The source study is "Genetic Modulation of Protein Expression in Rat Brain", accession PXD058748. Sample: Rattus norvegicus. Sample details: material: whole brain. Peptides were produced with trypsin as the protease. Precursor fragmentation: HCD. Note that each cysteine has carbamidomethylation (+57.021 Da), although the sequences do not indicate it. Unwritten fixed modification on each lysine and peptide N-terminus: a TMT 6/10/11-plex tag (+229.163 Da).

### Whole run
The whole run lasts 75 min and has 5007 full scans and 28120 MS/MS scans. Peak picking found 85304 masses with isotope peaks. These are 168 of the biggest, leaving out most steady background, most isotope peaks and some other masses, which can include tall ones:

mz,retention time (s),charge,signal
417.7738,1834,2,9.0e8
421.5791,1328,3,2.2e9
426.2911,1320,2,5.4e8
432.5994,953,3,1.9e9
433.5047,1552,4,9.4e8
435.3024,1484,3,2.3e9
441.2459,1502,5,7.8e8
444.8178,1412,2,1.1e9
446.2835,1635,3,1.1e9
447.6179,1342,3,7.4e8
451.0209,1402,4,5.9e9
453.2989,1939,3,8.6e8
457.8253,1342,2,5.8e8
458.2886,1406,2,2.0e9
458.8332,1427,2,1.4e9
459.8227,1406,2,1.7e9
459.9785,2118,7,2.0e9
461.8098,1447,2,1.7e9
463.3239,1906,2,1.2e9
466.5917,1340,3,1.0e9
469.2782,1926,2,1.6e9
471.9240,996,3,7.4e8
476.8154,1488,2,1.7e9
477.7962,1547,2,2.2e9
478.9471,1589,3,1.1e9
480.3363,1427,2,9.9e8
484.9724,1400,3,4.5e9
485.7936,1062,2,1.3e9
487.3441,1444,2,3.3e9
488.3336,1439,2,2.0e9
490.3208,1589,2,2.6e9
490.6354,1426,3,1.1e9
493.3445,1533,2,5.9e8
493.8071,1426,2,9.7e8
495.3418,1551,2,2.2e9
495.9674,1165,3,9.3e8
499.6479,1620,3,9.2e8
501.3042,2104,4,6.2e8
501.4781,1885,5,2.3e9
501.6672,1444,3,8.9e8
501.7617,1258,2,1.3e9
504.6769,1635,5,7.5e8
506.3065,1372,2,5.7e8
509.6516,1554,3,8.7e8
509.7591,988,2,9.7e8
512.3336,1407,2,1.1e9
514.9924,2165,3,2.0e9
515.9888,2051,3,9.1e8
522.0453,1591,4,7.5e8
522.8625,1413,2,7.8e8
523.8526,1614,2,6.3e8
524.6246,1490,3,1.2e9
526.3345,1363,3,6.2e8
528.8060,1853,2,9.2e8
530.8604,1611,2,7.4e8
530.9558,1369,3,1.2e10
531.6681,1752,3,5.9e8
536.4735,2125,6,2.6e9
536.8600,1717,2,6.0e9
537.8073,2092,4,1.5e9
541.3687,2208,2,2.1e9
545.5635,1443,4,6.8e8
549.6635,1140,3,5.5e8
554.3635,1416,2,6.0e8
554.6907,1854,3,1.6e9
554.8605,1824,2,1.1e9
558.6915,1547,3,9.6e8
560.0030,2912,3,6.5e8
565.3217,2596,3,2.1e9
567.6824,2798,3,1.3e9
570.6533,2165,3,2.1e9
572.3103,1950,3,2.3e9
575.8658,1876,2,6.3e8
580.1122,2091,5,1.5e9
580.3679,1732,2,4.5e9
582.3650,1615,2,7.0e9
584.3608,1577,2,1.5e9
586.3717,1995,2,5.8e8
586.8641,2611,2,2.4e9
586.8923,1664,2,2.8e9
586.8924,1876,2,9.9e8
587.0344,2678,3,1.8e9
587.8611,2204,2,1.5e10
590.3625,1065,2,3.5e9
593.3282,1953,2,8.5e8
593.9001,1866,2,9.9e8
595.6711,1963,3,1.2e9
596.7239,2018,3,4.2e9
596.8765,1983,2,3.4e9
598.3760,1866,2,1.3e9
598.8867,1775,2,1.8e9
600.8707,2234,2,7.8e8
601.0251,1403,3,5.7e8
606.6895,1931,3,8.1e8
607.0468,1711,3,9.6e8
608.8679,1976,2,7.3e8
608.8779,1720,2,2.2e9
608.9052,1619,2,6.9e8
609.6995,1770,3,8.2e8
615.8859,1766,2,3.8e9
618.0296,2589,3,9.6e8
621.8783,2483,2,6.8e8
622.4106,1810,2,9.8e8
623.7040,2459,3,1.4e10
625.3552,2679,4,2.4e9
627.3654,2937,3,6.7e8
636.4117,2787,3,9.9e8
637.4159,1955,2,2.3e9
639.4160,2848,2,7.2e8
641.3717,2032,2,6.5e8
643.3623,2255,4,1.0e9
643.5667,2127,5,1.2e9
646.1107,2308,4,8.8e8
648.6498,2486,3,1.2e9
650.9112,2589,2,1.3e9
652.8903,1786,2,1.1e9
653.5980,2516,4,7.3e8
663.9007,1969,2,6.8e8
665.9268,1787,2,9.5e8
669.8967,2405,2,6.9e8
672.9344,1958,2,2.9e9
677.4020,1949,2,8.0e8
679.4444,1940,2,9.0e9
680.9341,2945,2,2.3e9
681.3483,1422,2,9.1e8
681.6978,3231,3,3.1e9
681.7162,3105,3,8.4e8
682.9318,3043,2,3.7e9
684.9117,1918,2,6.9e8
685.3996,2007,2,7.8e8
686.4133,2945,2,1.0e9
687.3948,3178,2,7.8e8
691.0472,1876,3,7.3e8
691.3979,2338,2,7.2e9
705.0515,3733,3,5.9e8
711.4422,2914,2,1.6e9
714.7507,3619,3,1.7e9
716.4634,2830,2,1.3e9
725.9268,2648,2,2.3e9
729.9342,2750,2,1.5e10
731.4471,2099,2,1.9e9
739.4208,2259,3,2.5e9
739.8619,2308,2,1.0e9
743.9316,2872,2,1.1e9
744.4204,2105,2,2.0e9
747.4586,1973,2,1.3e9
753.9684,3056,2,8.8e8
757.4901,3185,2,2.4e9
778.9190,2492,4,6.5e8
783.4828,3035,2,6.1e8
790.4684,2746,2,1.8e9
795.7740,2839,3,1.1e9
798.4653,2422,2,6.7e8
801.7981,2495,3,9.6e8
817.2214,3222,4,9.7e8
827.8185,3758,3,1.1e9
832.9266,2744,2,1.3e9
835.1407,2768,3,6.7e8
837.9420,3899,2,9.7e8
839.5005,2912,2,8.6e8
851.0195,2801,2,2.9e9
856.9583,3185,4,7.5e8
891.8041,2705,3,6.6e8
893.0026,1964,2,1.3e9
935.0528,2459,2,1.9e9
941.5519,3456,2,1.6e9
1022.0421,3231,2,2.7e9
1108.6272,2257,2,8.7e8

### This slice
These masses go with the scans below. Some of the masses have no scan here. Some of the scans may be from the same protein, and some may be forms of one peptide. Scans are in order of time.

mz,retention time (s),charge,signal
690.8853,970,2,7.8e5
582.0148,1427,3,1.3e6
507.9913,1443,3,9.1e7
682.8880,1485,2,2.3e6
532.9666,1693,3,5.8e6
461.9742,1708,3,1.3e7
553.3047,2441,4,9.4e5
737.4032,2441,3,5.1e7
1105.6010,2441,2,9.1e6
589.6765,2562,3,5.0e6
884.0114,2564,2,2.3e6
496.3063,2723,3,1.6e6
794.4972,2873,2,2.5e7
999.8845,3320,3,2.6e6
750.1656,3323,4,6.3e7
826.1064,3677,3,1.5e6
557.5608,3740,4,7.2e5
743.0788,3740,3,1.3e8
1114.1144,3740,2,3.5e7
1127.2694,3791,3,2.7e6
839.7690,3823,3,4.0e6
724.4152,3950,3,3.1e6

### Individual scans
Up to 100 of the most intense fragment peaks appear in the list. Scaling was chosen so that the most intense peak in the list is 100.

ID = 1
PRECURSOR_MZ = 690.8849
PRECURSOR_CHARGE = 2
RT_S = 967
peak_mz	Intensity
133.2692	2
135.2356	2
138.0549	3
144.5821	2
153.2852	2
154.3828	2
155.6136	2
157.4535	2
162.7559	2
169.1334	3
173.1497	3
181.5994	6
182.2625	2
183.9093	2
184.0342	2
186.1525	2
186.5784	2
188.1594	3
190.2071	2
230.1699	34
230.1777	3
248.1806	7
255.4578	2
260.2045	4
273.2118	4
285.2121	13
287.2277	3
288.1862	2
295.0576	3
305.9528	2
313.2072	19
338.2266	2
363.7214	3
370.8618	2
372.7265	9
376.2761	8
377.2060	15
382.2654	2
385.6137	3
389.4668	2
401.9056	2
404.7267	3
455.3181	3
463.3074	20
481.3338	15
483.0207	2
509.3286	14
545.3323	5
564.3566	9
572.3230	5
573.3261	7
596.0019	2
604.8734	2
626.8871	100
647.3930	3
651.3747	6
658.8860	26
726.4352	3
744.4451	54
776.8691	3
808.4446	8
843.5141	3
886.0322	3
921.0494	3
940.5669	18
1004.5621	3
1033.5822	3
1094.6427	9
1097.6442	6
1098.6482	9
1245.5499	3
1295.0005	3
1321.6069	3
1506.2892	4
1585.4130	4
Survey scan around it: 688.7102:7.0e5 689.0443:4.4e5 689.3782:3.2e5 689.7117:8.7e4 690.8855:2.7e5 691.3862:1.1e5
Shortlist: {"M(ox)PVPM(ox)TSK": "90%"}
Fragment matches: 376.2761 -> y1 | 463.3074 -> y2 | 564.3566 -> y3 | 808.4446 -> y5 | 404.7267 -> y5(2+) | 1004.5621 -> y7 | 377.2060 -> b1 | 573.3261 -> b3 | 647.3930 -> y4-64 | 744.4451 -> y5-64 | 372.7265 -> y5-64(2+) | 843.5141 -> y6-64 | 940.5669 -> y7-64 | 509.3286 -> b3-64 | 545.3323 -> a3 | 658.8860 -> parent-64(2+) | 230.1699 -> whole tag

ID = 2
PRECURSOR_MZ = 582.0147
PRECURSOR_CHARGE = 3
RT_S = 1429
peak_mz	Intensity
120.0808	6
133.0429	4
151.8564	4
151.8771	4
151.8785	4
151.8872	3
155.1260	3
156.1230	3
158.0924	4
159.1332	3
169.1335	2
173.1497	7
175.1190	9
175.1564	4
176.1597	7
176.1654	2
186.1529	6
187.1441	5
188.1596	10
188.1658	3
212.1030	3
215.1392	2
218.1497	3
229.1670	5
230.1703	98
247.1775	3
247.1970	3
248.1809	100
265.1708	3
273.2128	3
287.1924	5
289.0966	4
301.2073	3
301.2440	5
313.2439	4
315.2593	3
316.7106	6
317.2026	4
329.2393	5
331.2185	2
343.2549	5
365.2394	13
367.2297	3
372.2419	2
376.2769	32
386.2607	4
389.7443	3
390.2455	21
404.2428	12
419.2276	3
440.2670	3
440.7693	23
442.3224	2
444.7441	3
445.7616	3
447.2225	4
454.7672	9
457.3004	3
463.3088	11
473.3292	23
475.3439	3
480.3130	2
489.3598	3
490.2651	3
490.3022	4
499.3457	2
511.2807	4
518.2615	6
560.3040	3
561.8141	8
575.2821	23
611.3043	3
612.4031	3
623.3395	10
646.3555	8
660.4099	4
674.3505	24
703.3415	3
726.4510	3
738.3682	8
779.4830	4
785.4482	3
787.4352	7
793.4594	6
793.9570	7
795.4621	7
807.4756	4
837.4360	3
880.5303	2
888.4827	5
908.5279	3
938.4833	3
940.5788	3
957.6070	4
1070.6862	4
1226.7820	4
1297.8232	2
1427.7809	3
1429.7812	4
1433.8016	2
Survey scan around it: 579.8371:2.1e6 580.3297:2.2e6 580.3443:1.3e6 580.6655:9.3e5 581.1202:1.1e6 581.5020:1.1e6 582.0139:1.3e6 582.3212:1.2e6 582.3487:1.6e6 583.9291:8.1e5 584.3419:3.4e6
Shortlist: {"GCAGVITLNRPK": "99%"}
Fragment matches: 376.2769 -> y1 | 473.3292 -> y2 | 372.2419 -> y4(2+) | 957.6070 -> y6 | 1070.6862 -> y7 | 1226.7820 -> y9 | 1297.8232 -> y10 | 287.1924 -> b1 | 447.2225 -> b2 | 518.2615 -> b3 | 575.2821 -> b4 | 674.3505 -> b5 | 787.4352 -> b6 | 888.4827 -> b7 | 612.4031 -> y3-17 | 726.4510 -> y4-17 | 940.5788 -> y6-17 | 419.2276 -> a2 | 490.2651 -> a3 | 646.3555 -> a5 | 289.0966 -> internal CAG | 133.0429 -> imm C(cam) | 230.1703 -> whole tag

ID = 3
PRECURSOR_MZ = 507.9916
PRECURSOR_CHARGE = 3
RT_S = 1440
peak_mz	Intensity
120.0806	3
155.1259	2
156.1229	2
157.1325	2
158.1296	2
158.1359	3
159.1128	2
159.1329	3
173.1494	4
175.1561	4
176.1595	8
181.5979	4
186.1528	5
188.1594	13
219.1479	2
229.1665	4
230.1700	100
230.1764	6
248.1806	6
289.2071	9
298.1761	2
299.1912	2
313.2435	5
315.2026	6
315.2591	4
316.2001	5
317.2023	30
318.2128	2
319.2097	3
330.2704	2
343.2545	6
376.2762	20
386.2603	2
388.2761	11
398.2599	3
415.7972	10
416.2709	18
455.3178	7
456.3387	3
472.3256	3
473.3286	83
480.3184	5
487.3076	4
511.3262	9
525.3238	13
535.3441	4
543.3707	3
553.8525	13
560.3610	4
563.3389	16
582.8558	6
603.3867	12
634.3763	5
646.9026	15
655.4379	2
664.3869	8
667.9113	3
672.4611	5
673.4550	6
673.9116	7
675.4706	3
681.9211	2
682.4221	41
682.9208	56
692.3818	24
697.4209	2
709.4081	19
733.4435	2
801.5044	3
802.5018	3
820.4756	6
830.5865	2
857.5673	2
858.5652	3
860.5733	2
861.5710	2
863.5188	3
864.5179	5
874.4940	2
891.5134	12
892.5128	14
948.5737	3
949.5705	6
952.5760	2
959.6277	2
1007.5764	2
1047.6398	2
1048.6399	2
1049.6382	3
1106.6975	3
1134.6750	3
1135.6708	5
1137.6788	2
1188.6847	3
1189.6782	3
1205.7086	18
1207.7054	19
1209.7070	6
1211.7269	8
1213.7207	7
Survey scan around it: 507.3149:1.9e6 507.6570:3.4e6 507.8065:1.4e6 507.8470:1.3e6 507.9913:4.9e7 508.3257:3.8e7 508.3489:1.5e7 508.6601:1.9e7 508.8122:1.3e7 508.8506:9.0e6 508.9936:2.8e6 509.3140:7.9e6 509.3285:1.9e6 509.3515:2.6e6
Shortlist: {"SVFEKPK": "99%"}
Fragment matches: 376.2762 -> y1 | 473.3286 -> y2 | 830.5865 -> y3 | 415.7972 -> y3(2+) | 959.6277 -> y4 | 480.3184 -> y4(2+) | 1106.6975 -> y5 | 553.8525 -> y5(2+) | 603.3867 -> y6(2+) | 317.2023 -> b1 | 416.2709 -> b2 | 563.3389 -> b3 | 692.3818 -> b4 | 1049.6382 -> b5 | 525.3238 -> b5(2+) | 455.3178 -> y2-18 | 398.2599 -> b2-18 | 289.2071 -> a1 | 388.2761 -> a2 | 535.3441 -> a3 | 664.3869 -> a4 | 634.3763 -> internal FEK | 733.4435 -> internal VFEK | 120.0806 -> imm F | 230.1700 -> whole tag

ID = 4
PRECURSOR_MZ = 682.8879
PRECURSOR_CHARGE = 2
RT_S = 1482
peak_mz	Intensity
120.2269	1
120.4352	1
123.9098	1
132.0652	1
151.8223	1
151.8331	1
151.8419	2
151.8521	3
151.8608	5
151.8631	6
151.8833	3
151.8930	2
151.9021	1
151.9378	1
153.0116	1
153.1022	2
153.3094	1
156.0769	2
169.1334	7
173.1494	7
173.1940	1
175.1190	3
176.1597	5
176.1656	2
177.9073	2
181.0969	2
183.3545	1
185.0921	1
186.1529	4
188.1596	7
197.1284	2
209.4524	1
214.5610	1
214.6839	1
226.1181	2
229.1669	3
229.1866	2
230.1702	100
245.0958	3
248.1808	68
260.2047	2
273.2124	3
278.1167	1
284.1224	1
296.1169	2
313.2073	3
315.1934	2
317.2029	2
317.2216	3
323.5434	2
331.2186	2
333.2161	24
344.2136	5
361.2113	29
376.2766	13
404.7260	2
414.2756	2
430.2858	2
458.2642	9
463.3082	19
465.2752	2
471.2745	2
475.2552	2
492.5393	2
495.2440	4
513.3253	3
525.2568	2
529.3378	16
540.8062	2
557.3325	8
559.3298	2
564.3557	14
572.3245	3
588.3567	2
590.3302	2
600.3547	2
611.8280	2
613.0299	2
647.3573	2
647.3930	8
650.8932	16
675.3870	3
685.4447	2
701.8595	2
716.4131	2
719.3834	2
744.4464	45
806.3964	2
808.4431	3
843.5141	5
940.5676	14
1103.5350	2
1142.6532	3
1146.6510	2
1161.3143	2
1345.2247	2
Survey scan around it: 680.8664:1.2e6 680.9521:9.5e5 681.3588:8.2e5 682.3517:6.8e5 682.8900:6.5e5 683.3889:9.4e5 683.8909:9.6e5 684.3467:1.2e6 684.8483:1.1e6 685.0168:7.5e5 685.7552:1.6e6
Relative to scan 1, the neutral mass is about 15.99 Da lighter. The peaks in common include that scan's y1, y2, y3, y5 and y5(2+). Shifted by that mass: scan 1's b1 to 361.2113, b3 to 557.3325.
Shortlist: {"MPVPM(ox)TSK": "98%"}
Fragment matches: 376.2766 -> y1 | 463.3082 -> y2 | 564.3557 -> y3 | 808.4431 -> y5 | 404.7260 -> y5(2+) | 361.2113 -> b1 | 458.2642 -> b2 | 557.3325 -> b3 | 647.3930 -> y4-64 | 744.4464 -> y5-64 | 843.5141 -> y6-64 | 940.5676 -> y7-64 | 333.2161 -> a1 | 529.3378 -> a3 | 650.8932 -> parent-64(2+) | 230.1702 -> whole tag

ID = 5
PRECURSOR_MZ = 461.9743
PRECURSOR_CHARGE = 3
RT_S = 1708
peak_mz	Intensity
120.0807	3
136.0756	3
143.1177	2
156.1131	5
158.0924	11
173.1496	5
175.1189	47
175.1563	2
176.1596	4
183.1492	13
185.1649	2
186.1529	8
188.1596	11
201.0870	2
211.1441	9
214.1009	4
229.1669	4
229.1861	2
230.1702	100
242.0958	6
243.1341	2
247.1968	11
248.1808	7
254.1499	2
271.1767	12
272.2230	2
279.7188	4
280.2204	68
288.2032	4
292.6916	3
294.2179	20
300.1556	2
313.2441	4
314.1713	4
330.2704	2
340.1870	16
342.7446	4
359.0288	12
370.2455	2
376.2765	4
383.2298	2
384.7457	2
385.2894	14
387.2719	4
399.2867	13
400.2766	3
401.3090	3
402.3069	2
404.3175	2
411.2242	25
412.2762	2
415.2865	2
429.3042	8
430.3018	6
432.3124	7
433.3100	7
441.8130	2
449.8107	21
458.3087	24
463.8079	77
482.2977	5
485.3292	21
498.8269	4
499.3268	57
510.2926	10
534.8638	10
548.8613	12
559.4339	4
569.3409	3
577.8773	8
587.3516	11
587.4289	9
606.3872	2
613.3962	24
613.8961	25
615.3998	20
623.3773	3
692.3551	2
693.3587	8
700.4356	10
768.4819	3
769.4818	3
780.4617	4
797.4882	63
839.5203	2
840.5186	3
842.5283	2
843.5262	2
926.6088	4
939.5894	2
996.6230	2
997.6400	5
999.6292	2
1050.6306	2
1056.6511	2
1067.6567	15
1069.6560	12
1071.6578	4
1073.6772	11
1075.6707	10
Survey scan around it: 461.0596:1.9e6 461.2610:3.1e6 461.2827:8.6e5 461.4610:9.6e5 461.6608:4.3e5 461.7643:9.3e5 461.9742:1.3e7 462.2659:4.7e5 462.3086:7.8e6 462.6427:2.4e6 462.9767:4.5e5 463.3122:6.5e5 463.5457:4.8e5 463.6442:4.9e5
Shortlist: {"KPLEAVLR": "99%"}
Fragment matches: 175.1189 -> y1 | 288.2032 -> y2 | 387.2719 -> y3 | 458.3087 -> y4 | 587.3516 -> y5 | 700.4356 -> y6 | 797.4882 -> y7 | 587.4289 -> b1 | 294.2179 -> b1(2+) | 342.7446 -> b2(2+) | 399.2867 -> b3(2+) | 926.6088 -> b4 | 463.8079 -> b4(2+) | 997.6400 -> b5 | 499.3268 -> b5(2+) | 548.8613 -> b6(2+) | 158.0924 -> y1-17 | 271.1767 -> y2-17 | 370.2455 -> y3-17 | 569.3409 -> y5-18 | 780.4617 -> y7-17 | 559.4339 -> a1 | 300.1556 -> internal EAV | 314.1713 -> internal LEA | 340.1870 -> internal PLE | 411.2242 -> internal PLEA | 510.2926 -> internal PLEAV | 623.3773 -> internal PLEAVL | 230.1702 -> whole tag

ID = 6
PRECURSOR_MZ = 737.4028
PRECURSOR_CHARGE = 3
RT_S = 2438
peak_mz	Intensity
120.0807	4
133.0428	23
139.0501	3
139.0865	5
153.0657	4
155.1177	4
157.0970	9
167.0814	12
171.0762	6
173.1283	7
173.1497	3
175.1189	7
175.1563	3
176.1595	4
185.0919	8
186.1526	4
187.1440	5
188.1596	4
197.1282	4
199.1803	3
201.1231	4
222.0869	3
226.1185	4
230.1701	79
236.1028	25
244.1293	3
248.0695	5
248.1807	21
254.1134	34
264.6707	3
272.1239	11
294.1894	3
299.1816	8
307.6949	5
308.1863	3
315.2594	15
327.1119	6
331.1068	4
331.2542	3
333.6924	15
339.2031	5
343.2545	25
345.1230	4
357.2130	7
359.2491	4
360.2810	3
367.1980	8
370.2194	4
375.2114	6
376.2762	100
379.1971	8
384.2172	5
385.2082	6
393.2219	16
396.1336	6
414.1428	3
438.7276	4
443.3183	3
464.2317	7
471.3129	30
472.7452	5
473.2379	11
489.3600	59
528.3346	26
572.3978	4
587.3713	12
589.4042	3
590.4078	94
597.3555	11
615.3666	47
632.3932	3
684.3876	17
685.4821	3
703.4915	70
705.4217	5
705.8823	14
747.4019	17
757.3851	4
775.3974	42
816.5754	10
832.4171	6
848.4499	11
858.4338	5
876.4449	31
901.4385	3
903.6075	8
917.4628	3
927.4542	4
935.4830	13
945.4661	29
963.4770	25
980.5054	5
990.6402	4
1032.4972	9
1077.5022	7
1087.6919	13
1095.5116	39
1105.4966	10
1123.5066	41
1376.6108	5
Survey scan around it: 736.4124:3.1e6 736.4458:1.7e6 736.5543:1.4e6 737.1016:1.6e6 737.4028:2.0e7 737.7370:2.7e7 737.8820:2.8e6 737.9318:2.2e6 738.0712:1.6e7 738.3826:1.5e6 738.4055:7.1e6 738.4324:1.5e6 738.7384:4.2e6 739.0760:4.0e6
Shortlist: {"LQGSCTSCPSSIITLK": "99%"}
Fragment matches: 376.2762 -> y1 | 489.3600 -> y2 | 590.4078 -> y3 | 703.4915 -> y4 | 816.5754 -> y5 | 903.6075 -> y6 | 990.6402 -> y7 | 1087.6919 -> y8 | 343.2545 -> b1 | 471.3129 -> b2 | 528.3346 -> b3 | 615.3666 -> b4 | 775.3974 -> b5 | 876.4449 -> b6 | 963.4770 -> b7 | 1123.5066 -> b8 | 359.2491 -> y1-17 | 572.3978 -> y3-18 | 685.4821 -> y4-18 | 597.3555 -> b4-18 | 757.3851 -> b5-18 | 858.4338 -> b6-18 | 945.4661 -> b7-18 | 1105.4966 -> b8-18 | 1376.6108 -> b11-18 | 315.2594 -> a1 | 443.3183 -> a2 | 587.3713 -> a4 | 747.4019 -> a5 | 848.4499 -> a6 | 935.4830 -> a7 | 1095.5116 -> a8 | 157.0970 -> internal PS-28 | 167.0814 -> internal PS-18 | 173.1283 -> internal SI-28 | 185.0919 -> internal PS | 201.1231 -> internal SI | 248.0695 -> internal SC | 254.1134 -> internal PSS-18 | 272.1239 -> internal PSS | 327.1119 -> internal SCP-18 | 345.1230 -> internal SCP | 385.2082 -> internal PSSI | 133.0428 -> imm C(cam) | 230.1701 -> whole tag

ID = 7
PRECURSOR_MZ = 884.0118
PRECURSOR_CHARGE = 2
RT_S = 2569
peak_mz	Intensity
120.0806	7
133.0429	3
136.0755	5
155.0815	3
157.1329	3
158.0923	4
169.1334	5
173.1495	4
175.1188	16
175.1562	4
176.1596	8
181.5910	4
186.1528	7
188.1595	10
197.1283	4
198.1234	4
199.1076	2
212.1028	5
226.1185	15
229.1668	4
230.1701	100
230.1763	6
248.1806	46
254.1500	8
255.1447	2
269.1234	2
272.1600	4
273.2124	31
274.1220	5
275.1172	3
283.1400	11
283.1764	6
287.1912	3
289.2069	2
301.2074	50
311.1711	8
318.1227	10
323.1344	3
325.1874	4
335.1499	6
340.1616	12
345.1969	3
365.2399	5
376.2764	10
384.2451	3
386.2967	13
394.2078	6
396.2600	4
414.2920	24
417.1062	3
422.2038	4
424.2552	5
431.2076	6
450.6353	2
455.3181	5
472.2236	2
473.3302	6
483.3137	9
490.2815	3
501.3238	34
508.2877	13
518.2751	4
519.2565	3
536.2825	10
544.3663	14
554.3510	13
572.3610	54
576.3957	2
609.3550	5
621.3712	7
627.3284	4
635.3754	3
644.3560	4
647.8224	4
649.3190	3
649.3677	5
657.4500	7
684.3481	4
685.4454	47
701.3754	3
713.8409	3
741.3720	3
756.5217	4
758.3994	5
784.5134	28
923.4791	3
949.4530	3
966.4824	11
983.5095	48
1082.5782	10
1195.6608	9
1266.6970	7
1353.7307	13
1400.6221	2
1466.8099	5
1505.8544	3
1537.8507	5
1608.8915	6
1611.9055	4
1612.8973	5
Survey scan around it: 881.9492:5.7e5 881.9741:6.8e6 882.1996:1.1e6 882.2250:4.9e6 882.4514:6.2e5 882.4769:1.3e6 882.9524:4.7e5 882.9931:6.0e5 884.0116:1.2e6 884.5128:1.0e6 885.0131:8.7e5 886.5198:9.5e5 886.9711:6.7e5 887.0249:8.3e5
Shortlist: {"AISALVPQGGPVLCR": "99%"}
Fragment matches: 175.1188 -> y1 | 335.1499 -> y2 | 644.3560 -> y5 | 701.3754 -> y6 | 758.3994 -> y7 | 983.5095 -> y9 | 1082.5782 -> y10 | 1195.6608 -> y11 | 1266.6970 -> y12 | 1353.7307 -> y13 | 1466.8099 -> y14 | 301.2074 -> b1 | 414.2920 -> b2 | 501.3238 -> b3 | 572.3610 -> b4 | 685.4454 -> b5 | 784.5134 -> b6 | 158.0923 -> y1-17 | 318.1227 -> y2-17 | 431.2076 -> y3-17 | 627.3284 -> y5-17 | 684.3481 -> y6-17 | 741.3720 -> y7-17 | 966.4824 -> y9-17 | 483.3137 -> b3-18 | 554.3510 -> b4-18 | 273.2124 -> a1 | 386.2967 -> a2 | 473.3302 -> a3 | 544.3663 -> a4 | 657.4500 -> a5 | 756.5217 -> a6 | 155.0815 -> internal GP | 169.1334 -> internal VP-28 | 197.1283 -> internal VP | 198.1234 -> internal PQ-28 | 212.1028 -> internal GGP | 226.1185 -> internal PQ | 254.1500 -> internal GPV | 272.1600 -> internal ISA | 274.1220 -> internal LC | 283.1400 -> internal PQG | 311.1711 -> internal GGPV | 325.1874 -> internal VPQ | 340.1616 -> internal PQGG | 536.2825 -> internal PQGGPV | 133.0429 -> imm C(cam) | 230.1701 -> whole tag

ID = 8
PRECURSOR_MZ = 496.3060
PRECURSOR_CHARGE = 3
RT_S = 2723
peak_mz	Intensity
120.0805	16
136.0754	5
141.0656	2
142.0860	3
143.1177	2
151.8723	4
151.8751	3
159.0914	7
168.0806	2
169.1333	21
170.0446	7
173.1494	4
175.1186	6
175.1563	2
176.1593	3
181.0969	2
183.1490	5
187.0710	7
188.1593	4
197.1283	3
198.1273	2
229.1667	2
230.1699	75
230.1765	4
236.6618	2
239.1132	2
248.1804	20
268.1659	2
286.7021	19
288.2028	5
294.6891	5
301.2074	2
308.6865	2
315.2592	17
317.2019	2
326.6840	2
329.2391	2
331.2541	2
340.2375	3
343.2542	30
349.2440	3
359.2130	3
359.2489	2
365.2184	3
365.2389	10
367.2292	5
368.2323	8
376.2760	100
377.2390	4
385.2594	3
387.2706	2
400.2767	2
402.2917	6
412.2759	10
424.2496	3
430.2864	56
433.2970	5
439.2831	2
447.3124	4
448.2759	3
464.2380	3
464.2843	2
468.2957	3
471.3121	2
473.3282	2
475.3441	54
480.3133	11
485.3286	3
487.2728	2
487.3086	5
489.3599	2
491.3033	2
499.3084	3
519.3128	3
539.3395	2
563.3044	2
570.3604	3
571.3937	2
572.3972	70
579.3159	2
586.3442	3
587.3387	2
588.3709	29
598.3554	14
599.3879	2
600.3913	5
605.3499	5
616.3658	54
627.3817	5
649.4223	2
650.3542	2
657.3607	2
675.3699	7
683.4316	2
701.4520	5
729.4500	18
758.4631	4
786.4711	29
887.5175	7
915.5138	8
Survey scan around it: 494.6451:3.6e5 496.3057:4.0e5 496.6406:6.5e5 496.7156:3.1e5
Shortlist: {"ISWLGEPVK": "99%"}
Fragment matches: 376.2760 -> y1 | 475.3441 -> y2 | 572.3972 -> y3 | 286.7021 -> y3(2+) | 758.4631 -> y5 | 343.2542 -> b1 | 430.2864 -> b2 | 616.3658 -> b3 | 729.4500 -> b4 | 786.4711 -> b5 | 915.5138 -> b6 | 359.2489 -> y1-17 | 683.4316 -> y4-18 | 412.2759 -> b2-18 | 598.3554 -> b3-18 | 315.2592 -> a1 | 402.2917 -> a2 | 588.3709 -> a3 | 701.4520 -> a4 | 887.5175 -> a6 | 169.1333 -> internal PV-28 | 187.0710 -> internal GE | 197.1283 -> internal PV | 159.0914 -> imm W | 230.1699 -> whole tag

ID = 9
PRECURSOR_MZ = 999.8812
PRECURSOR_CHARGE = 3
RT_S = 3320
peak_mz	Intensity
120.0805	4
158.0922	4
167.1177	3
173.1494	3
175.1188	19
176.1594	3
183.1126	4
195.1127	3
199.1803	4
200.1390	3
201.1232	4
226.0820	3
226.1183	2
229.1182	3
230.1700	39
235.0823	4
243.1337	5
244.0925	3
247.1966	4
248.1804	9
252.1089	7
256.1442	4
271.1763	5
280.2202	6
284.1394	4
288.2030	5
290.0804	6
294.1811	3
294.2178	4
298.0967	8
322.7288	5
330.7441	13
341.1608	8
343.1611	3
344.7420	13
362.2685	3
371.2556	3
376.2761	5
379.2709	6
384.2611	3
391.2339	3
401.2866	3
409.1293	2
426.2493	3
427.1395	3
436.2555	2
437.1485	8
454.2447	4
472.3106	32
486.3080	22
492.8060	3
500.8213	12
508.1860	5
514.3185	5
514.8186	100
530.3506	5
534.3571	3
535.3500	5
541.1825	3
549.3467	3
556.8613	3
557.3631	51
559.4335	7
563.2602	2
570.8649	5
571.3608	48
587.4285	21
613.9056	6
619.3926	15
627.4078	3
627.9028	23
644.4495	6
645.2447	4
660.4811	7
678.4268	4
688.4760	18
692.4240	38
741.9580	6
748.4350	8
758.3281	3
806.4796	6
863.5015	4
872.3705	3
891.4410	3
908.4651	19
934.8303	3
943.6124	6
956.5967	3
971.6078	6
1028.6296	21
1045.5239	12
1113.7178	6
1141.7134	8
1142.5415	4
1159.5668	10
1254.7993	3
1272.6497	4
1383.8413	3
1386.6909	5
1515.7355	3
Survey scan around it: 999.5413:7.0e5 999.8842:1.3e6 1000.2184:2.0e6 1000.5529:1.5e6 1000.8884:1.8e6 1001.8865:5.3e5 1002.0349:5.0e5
Shortlist: {"KTPWGIIEVENLNHCEFALLR": "99%"}
Fragment matches: 175.1188 -> y1 | 288.2030 -> y2 | 401.2866 -> y3 | 619.3926 -> y5 | 748.4350 -> y6 | 908.4651 -> y7 | 1045.5239 -> y8 | 1159.5668 -> y9 | 1272.6497 -> y10 | 1386.6909 -> y11 | 1515.7355 -> y12 | 587.4285 -> b1 | 294.2178 -> b1(2+) | 688.4760 -> b2 | 344.7420 -> b2(2+) | 971.6078 -> b4 | 486.3080 -> b4(2+) | 1028.6296 -> b5 | 514.8186 -> b5(2+) | 1141.7134 -> b6 | 571.3608 -> b6(2+) | 1254.7993 -> b7 | 627.9028 -> b7(2+) | 1383.8413 -> b8 | 692.4240 -> b8(2+) | 741.9580 -> b9(2+) | 806.4796 -> b10(2+) | 863.5015 -> b11(2+) | 158.0922 -> y1-17 | 271.1763 -> y2-17 | 384.2611 -> y3-17 | 891.4410 -> y7-17 | 1142.5415 -> y9-17 | 559.4335 -> a1 | 660.4811 -> a2 | 943.6124 -> a4 | 1113.7178 -> a6 | 201.1232 -> internal EV-28 | 226.0820 -> internal EN-18 | 229.1182 -> internal EV | 243.1337 -> internal IE | 244.0925 -> internal EN | 252.1089 -> internal NH | 256.1442 -> internal PW-28 | 284.1394 -> internal PW | 290.0804 -> internal CE | 298.0967 -> internal HC | 341.1608 -> internal PWG | 343.1611 -> internal VEN | 409.1293 -> internal HCE-18 | 427.1395 -> internal HCE | 437.1485 -> internal CEF | 454.2447 -> internal PWGI | 508.1860 -> internal CEFA | 541.1825 -> internal NHCE | 120.0805 -> imm F | 230.1700 -> whole tag

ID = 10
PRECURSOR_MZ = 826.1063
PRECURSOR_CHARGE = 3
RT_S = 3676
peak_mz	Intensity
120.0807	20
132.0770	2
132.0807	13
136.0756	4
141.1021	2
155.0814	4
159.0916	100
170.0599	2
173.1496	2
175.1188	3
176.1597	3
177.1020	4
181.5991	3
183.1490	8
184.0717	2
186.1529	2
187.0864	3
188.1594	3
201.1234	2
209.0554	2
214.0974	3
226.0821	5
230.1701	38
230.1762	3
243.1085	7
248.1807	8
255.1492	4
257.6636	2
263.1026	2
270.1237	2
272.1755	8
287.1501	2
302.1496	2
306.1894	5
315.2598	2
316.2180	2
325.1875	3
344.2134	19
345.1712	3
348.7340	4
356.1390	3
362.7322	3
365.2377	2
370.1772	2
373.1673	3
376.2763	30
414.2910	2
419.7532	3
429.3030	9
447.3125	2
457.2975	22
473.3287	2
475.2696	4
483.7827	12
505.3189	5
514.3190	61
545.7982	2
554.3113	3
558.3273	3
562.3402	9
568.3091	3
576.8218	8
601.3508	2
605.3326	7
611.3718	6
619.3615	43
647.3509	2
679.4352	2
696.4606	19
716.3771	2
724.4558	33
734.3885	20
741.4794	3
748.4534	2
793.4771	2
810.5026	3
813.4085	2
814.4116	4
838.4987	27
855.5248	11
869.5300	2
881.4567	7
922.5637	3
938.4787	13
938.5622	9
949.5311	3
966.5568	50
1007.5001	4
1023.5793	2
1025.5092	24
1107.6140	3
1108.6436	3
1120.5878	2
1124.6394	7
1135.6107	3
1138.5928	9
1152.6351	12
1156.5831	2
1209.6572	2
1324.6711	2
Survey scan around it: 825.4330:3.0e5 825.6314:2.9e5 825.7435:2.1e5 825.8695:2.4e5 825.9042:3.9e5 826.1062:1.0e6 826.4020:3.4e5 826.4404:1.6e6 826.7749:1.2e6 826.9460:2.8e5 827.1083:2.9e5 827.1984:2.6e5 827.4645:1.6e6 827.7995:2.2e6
Shortlist: {"NLGPINQWWISGFDGGEK": "99%"}
Fragment matches: 376.2763 -> y1 | 505.3189 -> y2 | 562.3402 -> y3 | 619.3615 -> y4 | 734.3885 -> y5 | 881.4567 -> y6 | 938.4787 -> y7 | 1025.5092 -> y8 | 1138.5928 -> y9 | 1324.6711 -> y10 | 344.2134 -> b1 | 457.2975 -> b2 | 514.3190 -> b3 | 611.3718 -> b4 | 724.4558 -> b5 | 838.4987 -> b6 | 966.5568 -> b7 | 1152.6351 -> b8 | 601.3508 -> y4-18 | 716.3771 -> y5-18 | 1007.5001 -> y8-18 | 1120.5878 -> y9-18 | 949.5311 -> b7-17 | 1135.6107 -> b8-17 | 316.2180 -> a1 | 429.3030 -> a2 | 696.4606 -> a5 | 810.5026 -> a6 | 938.5622 -> a7 | 1124.6394 -> a8 | 155.0814 -> internal GP | 201.1234 -> internal IS | 243.1085 -> internal NQ | 263.1026 -> internal FD | 325.1875 -> internal PIN | 345.1712 -> internal WW-28 | 373.1673 -> internal WW | 120.0807 -> imm F | 159.0916 -> imm W | 230.1701 -> whole tag

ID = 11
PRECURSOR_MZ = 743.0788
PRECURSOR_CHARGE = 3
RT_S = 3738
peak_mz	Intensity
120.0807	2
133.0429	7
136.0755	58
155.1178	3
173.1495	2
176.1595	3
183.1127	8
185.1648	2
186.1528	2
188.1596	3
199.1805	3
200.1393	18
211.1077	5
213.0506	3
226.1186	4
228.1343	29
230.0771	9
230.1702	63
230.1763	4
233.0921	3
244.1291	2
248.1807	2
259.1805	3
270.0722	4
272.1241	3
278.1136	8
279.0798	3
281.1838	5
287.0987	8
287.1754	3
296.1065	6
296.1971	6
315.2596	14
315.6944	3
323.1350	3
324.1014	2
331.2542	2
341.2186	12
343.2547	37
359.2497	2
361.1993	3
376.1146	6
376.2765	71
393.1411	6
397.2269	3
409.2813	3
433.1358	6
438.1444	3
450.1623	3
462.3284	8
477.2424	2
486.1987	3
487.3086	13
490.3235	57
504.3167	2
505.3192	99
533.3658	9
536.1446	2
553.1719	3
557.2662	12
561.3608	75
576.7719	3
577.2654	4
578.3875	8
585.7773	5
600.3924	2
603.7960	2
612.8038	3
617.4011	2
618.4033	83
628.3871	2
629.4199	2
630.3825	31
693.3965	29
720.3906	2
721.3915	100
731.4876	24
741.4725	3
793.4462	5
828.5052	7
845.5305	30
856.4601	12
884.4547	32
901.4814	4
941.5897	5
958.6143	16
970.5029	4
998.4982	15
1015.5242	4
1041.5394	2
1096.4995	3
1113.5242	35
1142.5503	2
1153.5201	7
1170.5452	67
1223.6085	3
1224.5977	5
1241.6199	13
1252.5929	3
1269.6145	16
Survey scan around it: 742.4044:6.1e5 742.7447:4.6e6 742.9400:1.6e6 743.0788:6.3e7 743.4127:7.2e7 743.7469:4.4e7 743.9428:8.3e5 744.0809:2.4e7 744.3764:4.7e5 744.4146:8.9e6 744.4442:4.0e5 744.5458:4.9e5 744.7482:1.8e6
Shortlist: {"LFACYNDGVINLLEK": "99%"}
Fragment matches: 376.2765 -> y1 | 505.3192 -> y2 | 618.4033 -> y3 | 731.4876 -> y4 | 845.5305 -> y5 | 958.6143 -> y6 | 343.2547 -> b1 | 490.3235 -> b2 | 561.3608 -> b3 | 721.3915 -> b4 | 884.4547 -> b5 | 998.4982 -> b6 | 1113.5242 -> b7 | 1170.5452 -> b8 | 1269.6145 -> b9 | 359.2497 -> y1-17 | 487.3086 -> y2-18 | 600.3924 -> y3-18 | 828.5052 -> y5-17 | 941.5897 -> y6-17 | 1096.4995 -> b7-17 | 1153.5201 -> b8-17 | 1252.5929 -> b9-17 | 315.2596 -> a1 | 462.3284 -> a2 | 533.3658 -> a3 | 693.3965 -> a4 | 856.4601 -> a5 | 970.5029 -> a6 | 1142.5503 -> a8 | 1241.6199 -> a9 | 200.1393 -> internal IN-28 | 228.1343 -> internal IN | 230.0771 -> internal ND | 272.1241 -> internal DGV | 278.1136 -> internal YN | 287.0987 -> internal NDG | 296.1065 -> internal CY-28 | 324.1014 -> internal CY | 341.2186 -> internal INL | 393.1411 -> internal YND | 438.1444 -> internal CYN | 450.1623 -> internal YNDG | 553.1719 -> internal CYND | 120.0807 -> imm F | 133.0429 -> imm C(cam) | 136.0755 -> imm Y | 230.1702 -> whole tag

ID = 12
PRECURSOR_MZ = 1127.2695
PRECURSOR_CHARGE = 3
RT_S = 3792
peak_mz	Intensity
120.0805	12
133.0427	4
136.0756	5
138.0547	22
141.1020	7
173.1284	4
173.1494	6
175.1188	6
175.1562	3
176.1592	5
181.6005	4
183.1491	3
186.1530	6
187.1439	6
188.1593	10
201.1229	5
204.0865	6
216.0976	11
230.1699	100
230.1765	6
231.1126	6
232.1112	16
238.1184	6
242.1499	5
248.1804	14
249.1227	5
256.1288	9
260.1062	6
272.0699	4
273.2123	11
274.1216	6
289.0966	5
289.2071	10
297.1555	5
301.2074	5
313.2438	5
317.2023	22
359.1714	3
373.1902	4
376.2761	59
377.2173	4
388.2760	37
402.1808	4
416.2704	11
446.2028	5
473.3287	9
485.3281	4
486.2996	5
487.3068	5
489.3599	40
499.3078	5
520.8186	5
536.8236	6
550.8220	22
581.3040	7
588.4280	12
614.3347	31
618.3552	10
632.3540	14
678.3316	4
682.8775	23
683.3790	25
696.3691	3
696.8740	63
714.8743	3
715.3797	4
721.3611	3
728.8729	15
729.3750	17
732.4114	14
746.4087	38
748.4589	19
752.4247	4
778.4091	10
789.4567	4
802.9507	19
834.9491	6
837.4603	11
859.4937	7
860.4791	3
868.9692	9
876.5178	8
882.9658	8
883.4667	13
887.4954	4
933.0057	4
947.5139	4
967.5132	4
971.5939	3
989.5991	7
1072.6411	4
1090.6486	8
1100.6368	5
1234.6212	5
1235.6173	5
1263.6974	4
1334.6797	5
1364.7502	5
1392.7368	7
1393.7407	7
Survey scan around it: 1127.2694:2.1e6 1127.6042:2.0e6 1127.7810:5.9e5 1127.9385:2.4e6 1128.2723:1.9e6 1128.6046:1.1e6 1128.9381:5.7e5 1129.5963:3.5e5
Shortlist: {"SVM(ox)DKEYEVLCVSQFTLQCVLK": "99%"}
Fragment matches: 376.2761 -> y1 | 489.3599 -> y2 | 588.4280 -> y3 | 748.4589 -> y4 | 876.5178 -> y5 | 989.5991 -> y6 | 1090.6486 -> y7 | 317.2023 -> b1 | 416.2704 -> b2 | 678.3316 -> b4 | 728.8729 -> b8(2+) | 778.4091 -> b9(2+) | 834.9491 -> b10(2+) | 859.4937 -> y5-17 | 1072.6411 -> y7-18 | 536.8236 -> y7-18(2+) | 499.3078 -> b3-64 | 614.3347 -> b4-64 | 971.5939 -> b5-64 | 1100.6368 -> b6-64 | 1263.6974 -> b7-64 | 1392.7368 -> b8-64 | 289.2071 -> a1 | 388.2760 -> a2 | 373.1902 -> internal VLC | 402.1808 -> internal LQC | 120.0805 -> imm F | 133.0427 -> imm C(cam) | 136.0756 -> imm Y | 230.1699 -> whole tag | 729.3750 -> b8(2+) 13C | 1393.7407 -> b8-64 13C

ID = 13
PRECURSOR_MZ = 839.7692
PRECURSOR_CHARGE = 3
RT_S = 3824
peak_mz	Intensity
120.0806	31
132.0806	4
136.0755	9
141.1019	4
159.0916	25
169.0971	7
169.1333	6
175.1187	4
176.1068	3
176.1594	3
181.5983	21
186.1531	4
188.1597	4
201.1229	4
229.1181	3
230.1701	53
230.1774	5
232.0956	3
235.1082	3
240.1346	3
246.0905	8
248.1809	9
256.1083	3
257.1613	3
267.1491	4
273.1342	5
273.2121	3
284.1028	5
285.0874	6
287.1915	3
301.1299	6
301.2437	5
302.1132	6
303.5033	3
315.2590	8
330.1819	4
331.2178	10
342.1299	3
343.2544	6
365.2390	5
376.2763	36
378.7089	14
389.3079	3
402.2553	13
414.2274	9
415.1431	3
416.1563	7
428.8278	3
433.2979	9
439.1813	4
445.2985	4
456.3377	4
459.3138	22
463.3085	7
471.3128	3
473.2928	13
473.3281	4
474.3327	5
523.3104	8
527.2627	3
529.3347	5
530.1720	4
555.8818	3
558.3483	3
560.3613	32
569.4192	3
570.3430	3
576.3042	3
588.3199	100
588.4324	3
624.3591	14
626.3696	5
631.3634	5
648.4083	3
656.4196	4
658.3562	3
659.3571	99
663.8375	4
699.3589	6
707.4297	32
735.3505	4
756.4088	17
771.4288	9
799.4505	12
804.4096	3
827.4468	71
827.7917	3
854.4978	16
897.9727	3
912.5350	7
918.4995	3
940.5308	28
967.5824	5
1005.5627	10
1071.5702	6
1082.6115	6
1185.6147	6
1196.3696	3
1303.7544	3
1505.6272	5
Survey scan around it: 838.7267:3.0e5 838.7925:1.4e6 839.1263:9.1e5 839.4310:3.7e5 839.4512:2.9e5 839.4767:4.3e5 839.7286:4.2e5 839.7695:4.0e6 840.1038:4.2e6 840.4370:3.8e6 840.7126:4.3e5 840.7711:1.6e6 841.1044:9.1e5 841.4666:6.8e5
Shortlist: {"TAADAPAIMNWDLFFTM(ox)K": "99%"}
Fragment matches: 376.2763 -> y1 | 523.3104 -> y2 | 624.3591 -> y3 | 771.4288 -> y4 | 918.4995 -> y5 | 331.2178 -> b1 | 402.2553 -> b2 | 473.2928 -> b3 | 588.3199 -> b4 | 659.3571 -> b5 | 756.4088 -> b6 | 827.4468 -> b7 | 940.5308 -> b8 | 1071.5702 -> b9 | 1185.6147 -> b10 | 459.3138 -> y2-64 | 560.3613 -> y3-64 | 707.4297 -> y4-64 | 854.4978 -> y5-64 | 967.5824 -> y6-64 | 1082.6115 -> y7-64 | 445.2985 -> a3 | 631.3634 -> a5 | 799.4505 -> a7 | 912.5350 -> a8 | 141.1019 -> internal AP-28 | 169.0971 -> internal AP | 201.1229 -> internal DL-28 | 229.1181 -> internal DL | 240.1346 -> internal APA | 246.0905 -> internal MN | 273.1342 -> internal NW-28 | 301.1299 -> internal NW | 302.1132 -> internal WD | 416.1563 -> internal NWD | 527.2627 -> internal PAIMN | 120.0806 -> imm F | 159.0916 -> imm W | 230.1701 -> whole tag

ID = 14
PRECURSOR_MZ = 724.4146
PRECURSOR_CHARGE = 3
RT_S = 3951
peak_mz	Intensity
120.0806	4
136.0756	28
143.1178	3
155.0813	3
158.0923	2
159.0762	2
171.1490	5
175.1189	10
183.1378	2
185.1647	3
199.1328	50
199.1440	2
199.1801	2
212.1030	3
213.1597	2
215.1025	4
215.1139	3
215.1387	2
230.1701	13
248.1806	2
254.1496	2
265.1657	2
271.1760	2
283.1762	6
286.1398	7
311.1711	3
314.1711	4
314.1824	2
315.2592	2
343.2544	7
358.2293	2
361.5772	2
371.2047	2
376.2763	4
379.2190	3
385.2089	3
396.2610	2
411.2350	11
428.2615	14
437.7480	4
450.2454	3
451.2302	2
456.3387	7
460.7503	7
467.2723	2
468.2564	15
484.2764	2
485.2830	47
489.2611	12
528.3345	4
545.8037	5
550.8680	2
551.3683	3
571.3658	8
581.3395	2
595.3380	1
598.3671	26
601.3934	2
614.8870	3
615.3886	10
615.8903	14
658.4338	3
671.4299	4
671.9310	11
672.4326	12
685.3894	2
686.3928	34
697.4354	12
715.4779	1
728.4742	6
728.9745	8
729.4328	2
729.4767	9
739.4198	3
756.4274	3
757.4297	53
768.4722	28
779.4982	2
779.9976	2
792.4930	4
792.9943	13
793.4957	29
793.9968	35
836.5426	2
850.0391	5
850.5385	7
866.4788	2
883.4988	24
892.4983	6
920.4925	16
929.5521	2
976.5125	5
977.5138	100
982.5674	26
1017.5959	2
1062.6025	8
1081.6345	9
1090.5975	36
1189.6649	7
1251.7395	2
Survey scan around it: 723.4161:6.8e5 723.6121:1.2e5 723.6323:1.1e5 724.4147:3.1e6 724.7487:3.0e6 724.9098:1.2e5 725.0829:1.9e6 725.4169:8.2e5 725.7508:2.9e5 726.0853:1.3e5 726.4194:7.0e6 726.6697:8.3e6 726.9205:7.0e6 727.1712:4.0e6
Shortlist: {"LIDDAYGLVVDAVLGPGVR": "99%"}
Fragment matches: 175.1189 -> y1 | 428.2615 -> y4 | 485.2830 -> y5 | 598.3671 -> y6 | 697.4354 -> y7 | 768.4722 -> y8 | 883.4988 -> y9 | 982.5674 -> y10 | 1081.6345 -> y11 | 1251.7395 -> y13 | 343.2544 -> b1 | 456.3387 -> b2 | 571.3658 -> b3 | 686.3928 -> b4 | 757.4297 -> b5 | 920.4925 -> b6 | 977.5138 -> b7 | 1090.5975 -> b8 | 1189.6649 -> b9 | 158.0923 -> y1-17 | 314.1824 -> y3-17 | 411.2350 -> y4-17 | 468.2564 -> y5-17 | 581.3395 -> y6-17 | 866.4788 -> y9-17 | 739.4198 -> b5-18 | 315.2592 -> a1 | 729.4328 -> a5 | 892.4983 -> a6 | 1062.6025 -> a8 | 155.0813 -> internal GP | 171.1490 -> internal VV-28 | 185.1647 -> internal LV-28 | 199.1440 -> internal VV | 212.1030 -> internal GPG | 213.1597 -> internal LV | 215.1025 -> internal VD | 254.1496 -> internal PGV | 286.1398 -> internal VDA | 311.1711 -> internal GPGV | 314.1711 -> internal VVD | 385.2089 -> internal VVDA | 136.0756 -> imm Y | 230.1701 -> whole tag

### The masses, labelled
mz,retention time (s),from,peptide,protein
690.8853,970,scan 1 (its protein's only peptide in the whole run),M(ox)PVPM(ox)TSK,Etl4 (rests on one peptide)
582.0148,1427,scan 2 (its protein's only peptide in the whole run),GCAGVITLNRPK,Hibch (rests on one peptide)
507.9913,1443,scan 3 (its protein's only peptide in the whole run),SVFEKPK,Itfg1 (rests on one peptide)
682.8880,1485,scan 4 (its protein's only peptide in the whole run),MPVPM(ox)TSK,Etl4 (rests on one peptide)
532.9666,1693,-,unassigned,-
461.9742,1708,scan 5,KPLEAVLR,Mta1
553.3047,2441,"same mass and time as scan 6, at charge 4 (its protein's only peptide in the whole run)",LQGSCTSCPSSIITLK,Nfu1 (rests on one peptide)
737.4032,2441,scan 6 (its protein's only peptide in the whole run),LQGSCTSCPSSIITLK,Nfu1 (rests on one peptide)
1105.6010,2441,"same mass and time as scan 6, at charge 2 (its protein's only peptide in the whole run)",LQGSCTSCPSSIITLK,Nfu1 (rests on one peptide)
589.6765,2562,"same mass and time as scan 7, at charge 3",AISALVPQGGPVLCR,Mta1
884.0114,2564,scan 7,AISALVPQGGPVLCR,Mta1
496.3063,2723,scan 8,ISWLGEPVK,Dnmt1
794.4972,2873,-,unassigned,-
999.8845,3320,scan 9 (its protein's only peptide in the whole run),KTPWGIIEVENLNHCEFALLR,Septin3 (rests on one peptide)
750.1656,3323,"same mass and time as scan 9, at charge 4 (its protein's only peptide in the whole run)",KTPWGIIEVENLNHCEFALLR,Septin3 (rests on one peptide)
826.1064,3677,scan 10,NLGPINQWWISGFDGGEK,Dnmt1
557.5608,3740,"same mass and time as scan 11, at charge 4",LFACYNDGVINLLEK,Snap91
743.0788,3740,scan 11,LFACYNDGVINLLEK,Snap91
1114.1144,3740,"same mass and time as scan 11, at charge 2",LFACYNDGVINLLEK,Snap91
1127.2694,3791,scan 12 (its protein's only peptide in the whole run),SVM(ox)DKEYEVLCVSQFTLQCVLK,Dtd1 (rests on one peptide)
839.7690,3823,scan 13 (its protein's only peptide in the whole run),TAADAPAIMNWDLFFTM(ox)K,Prepl (rests on one peptide)
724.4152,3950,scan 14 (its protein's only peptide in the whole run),LIDDAYGLVVDAVLGPGVR,Yjefn3 (rests on one peptide)

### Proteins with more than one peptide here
- Scans 5 and 7: 2 peptides of Metastasis-associated protein MTA1 (Mta1, Q62599). These scans cover residues 268-282 and 532-539 of its 703 residues.
- Scans 8 and 10: 2 peptides of DNA (cytosine-5)-methyltransferase 1 (Dnmt1, Q9Z330). These scans cover residues 463-480 and 735-743 of its 1622 residues.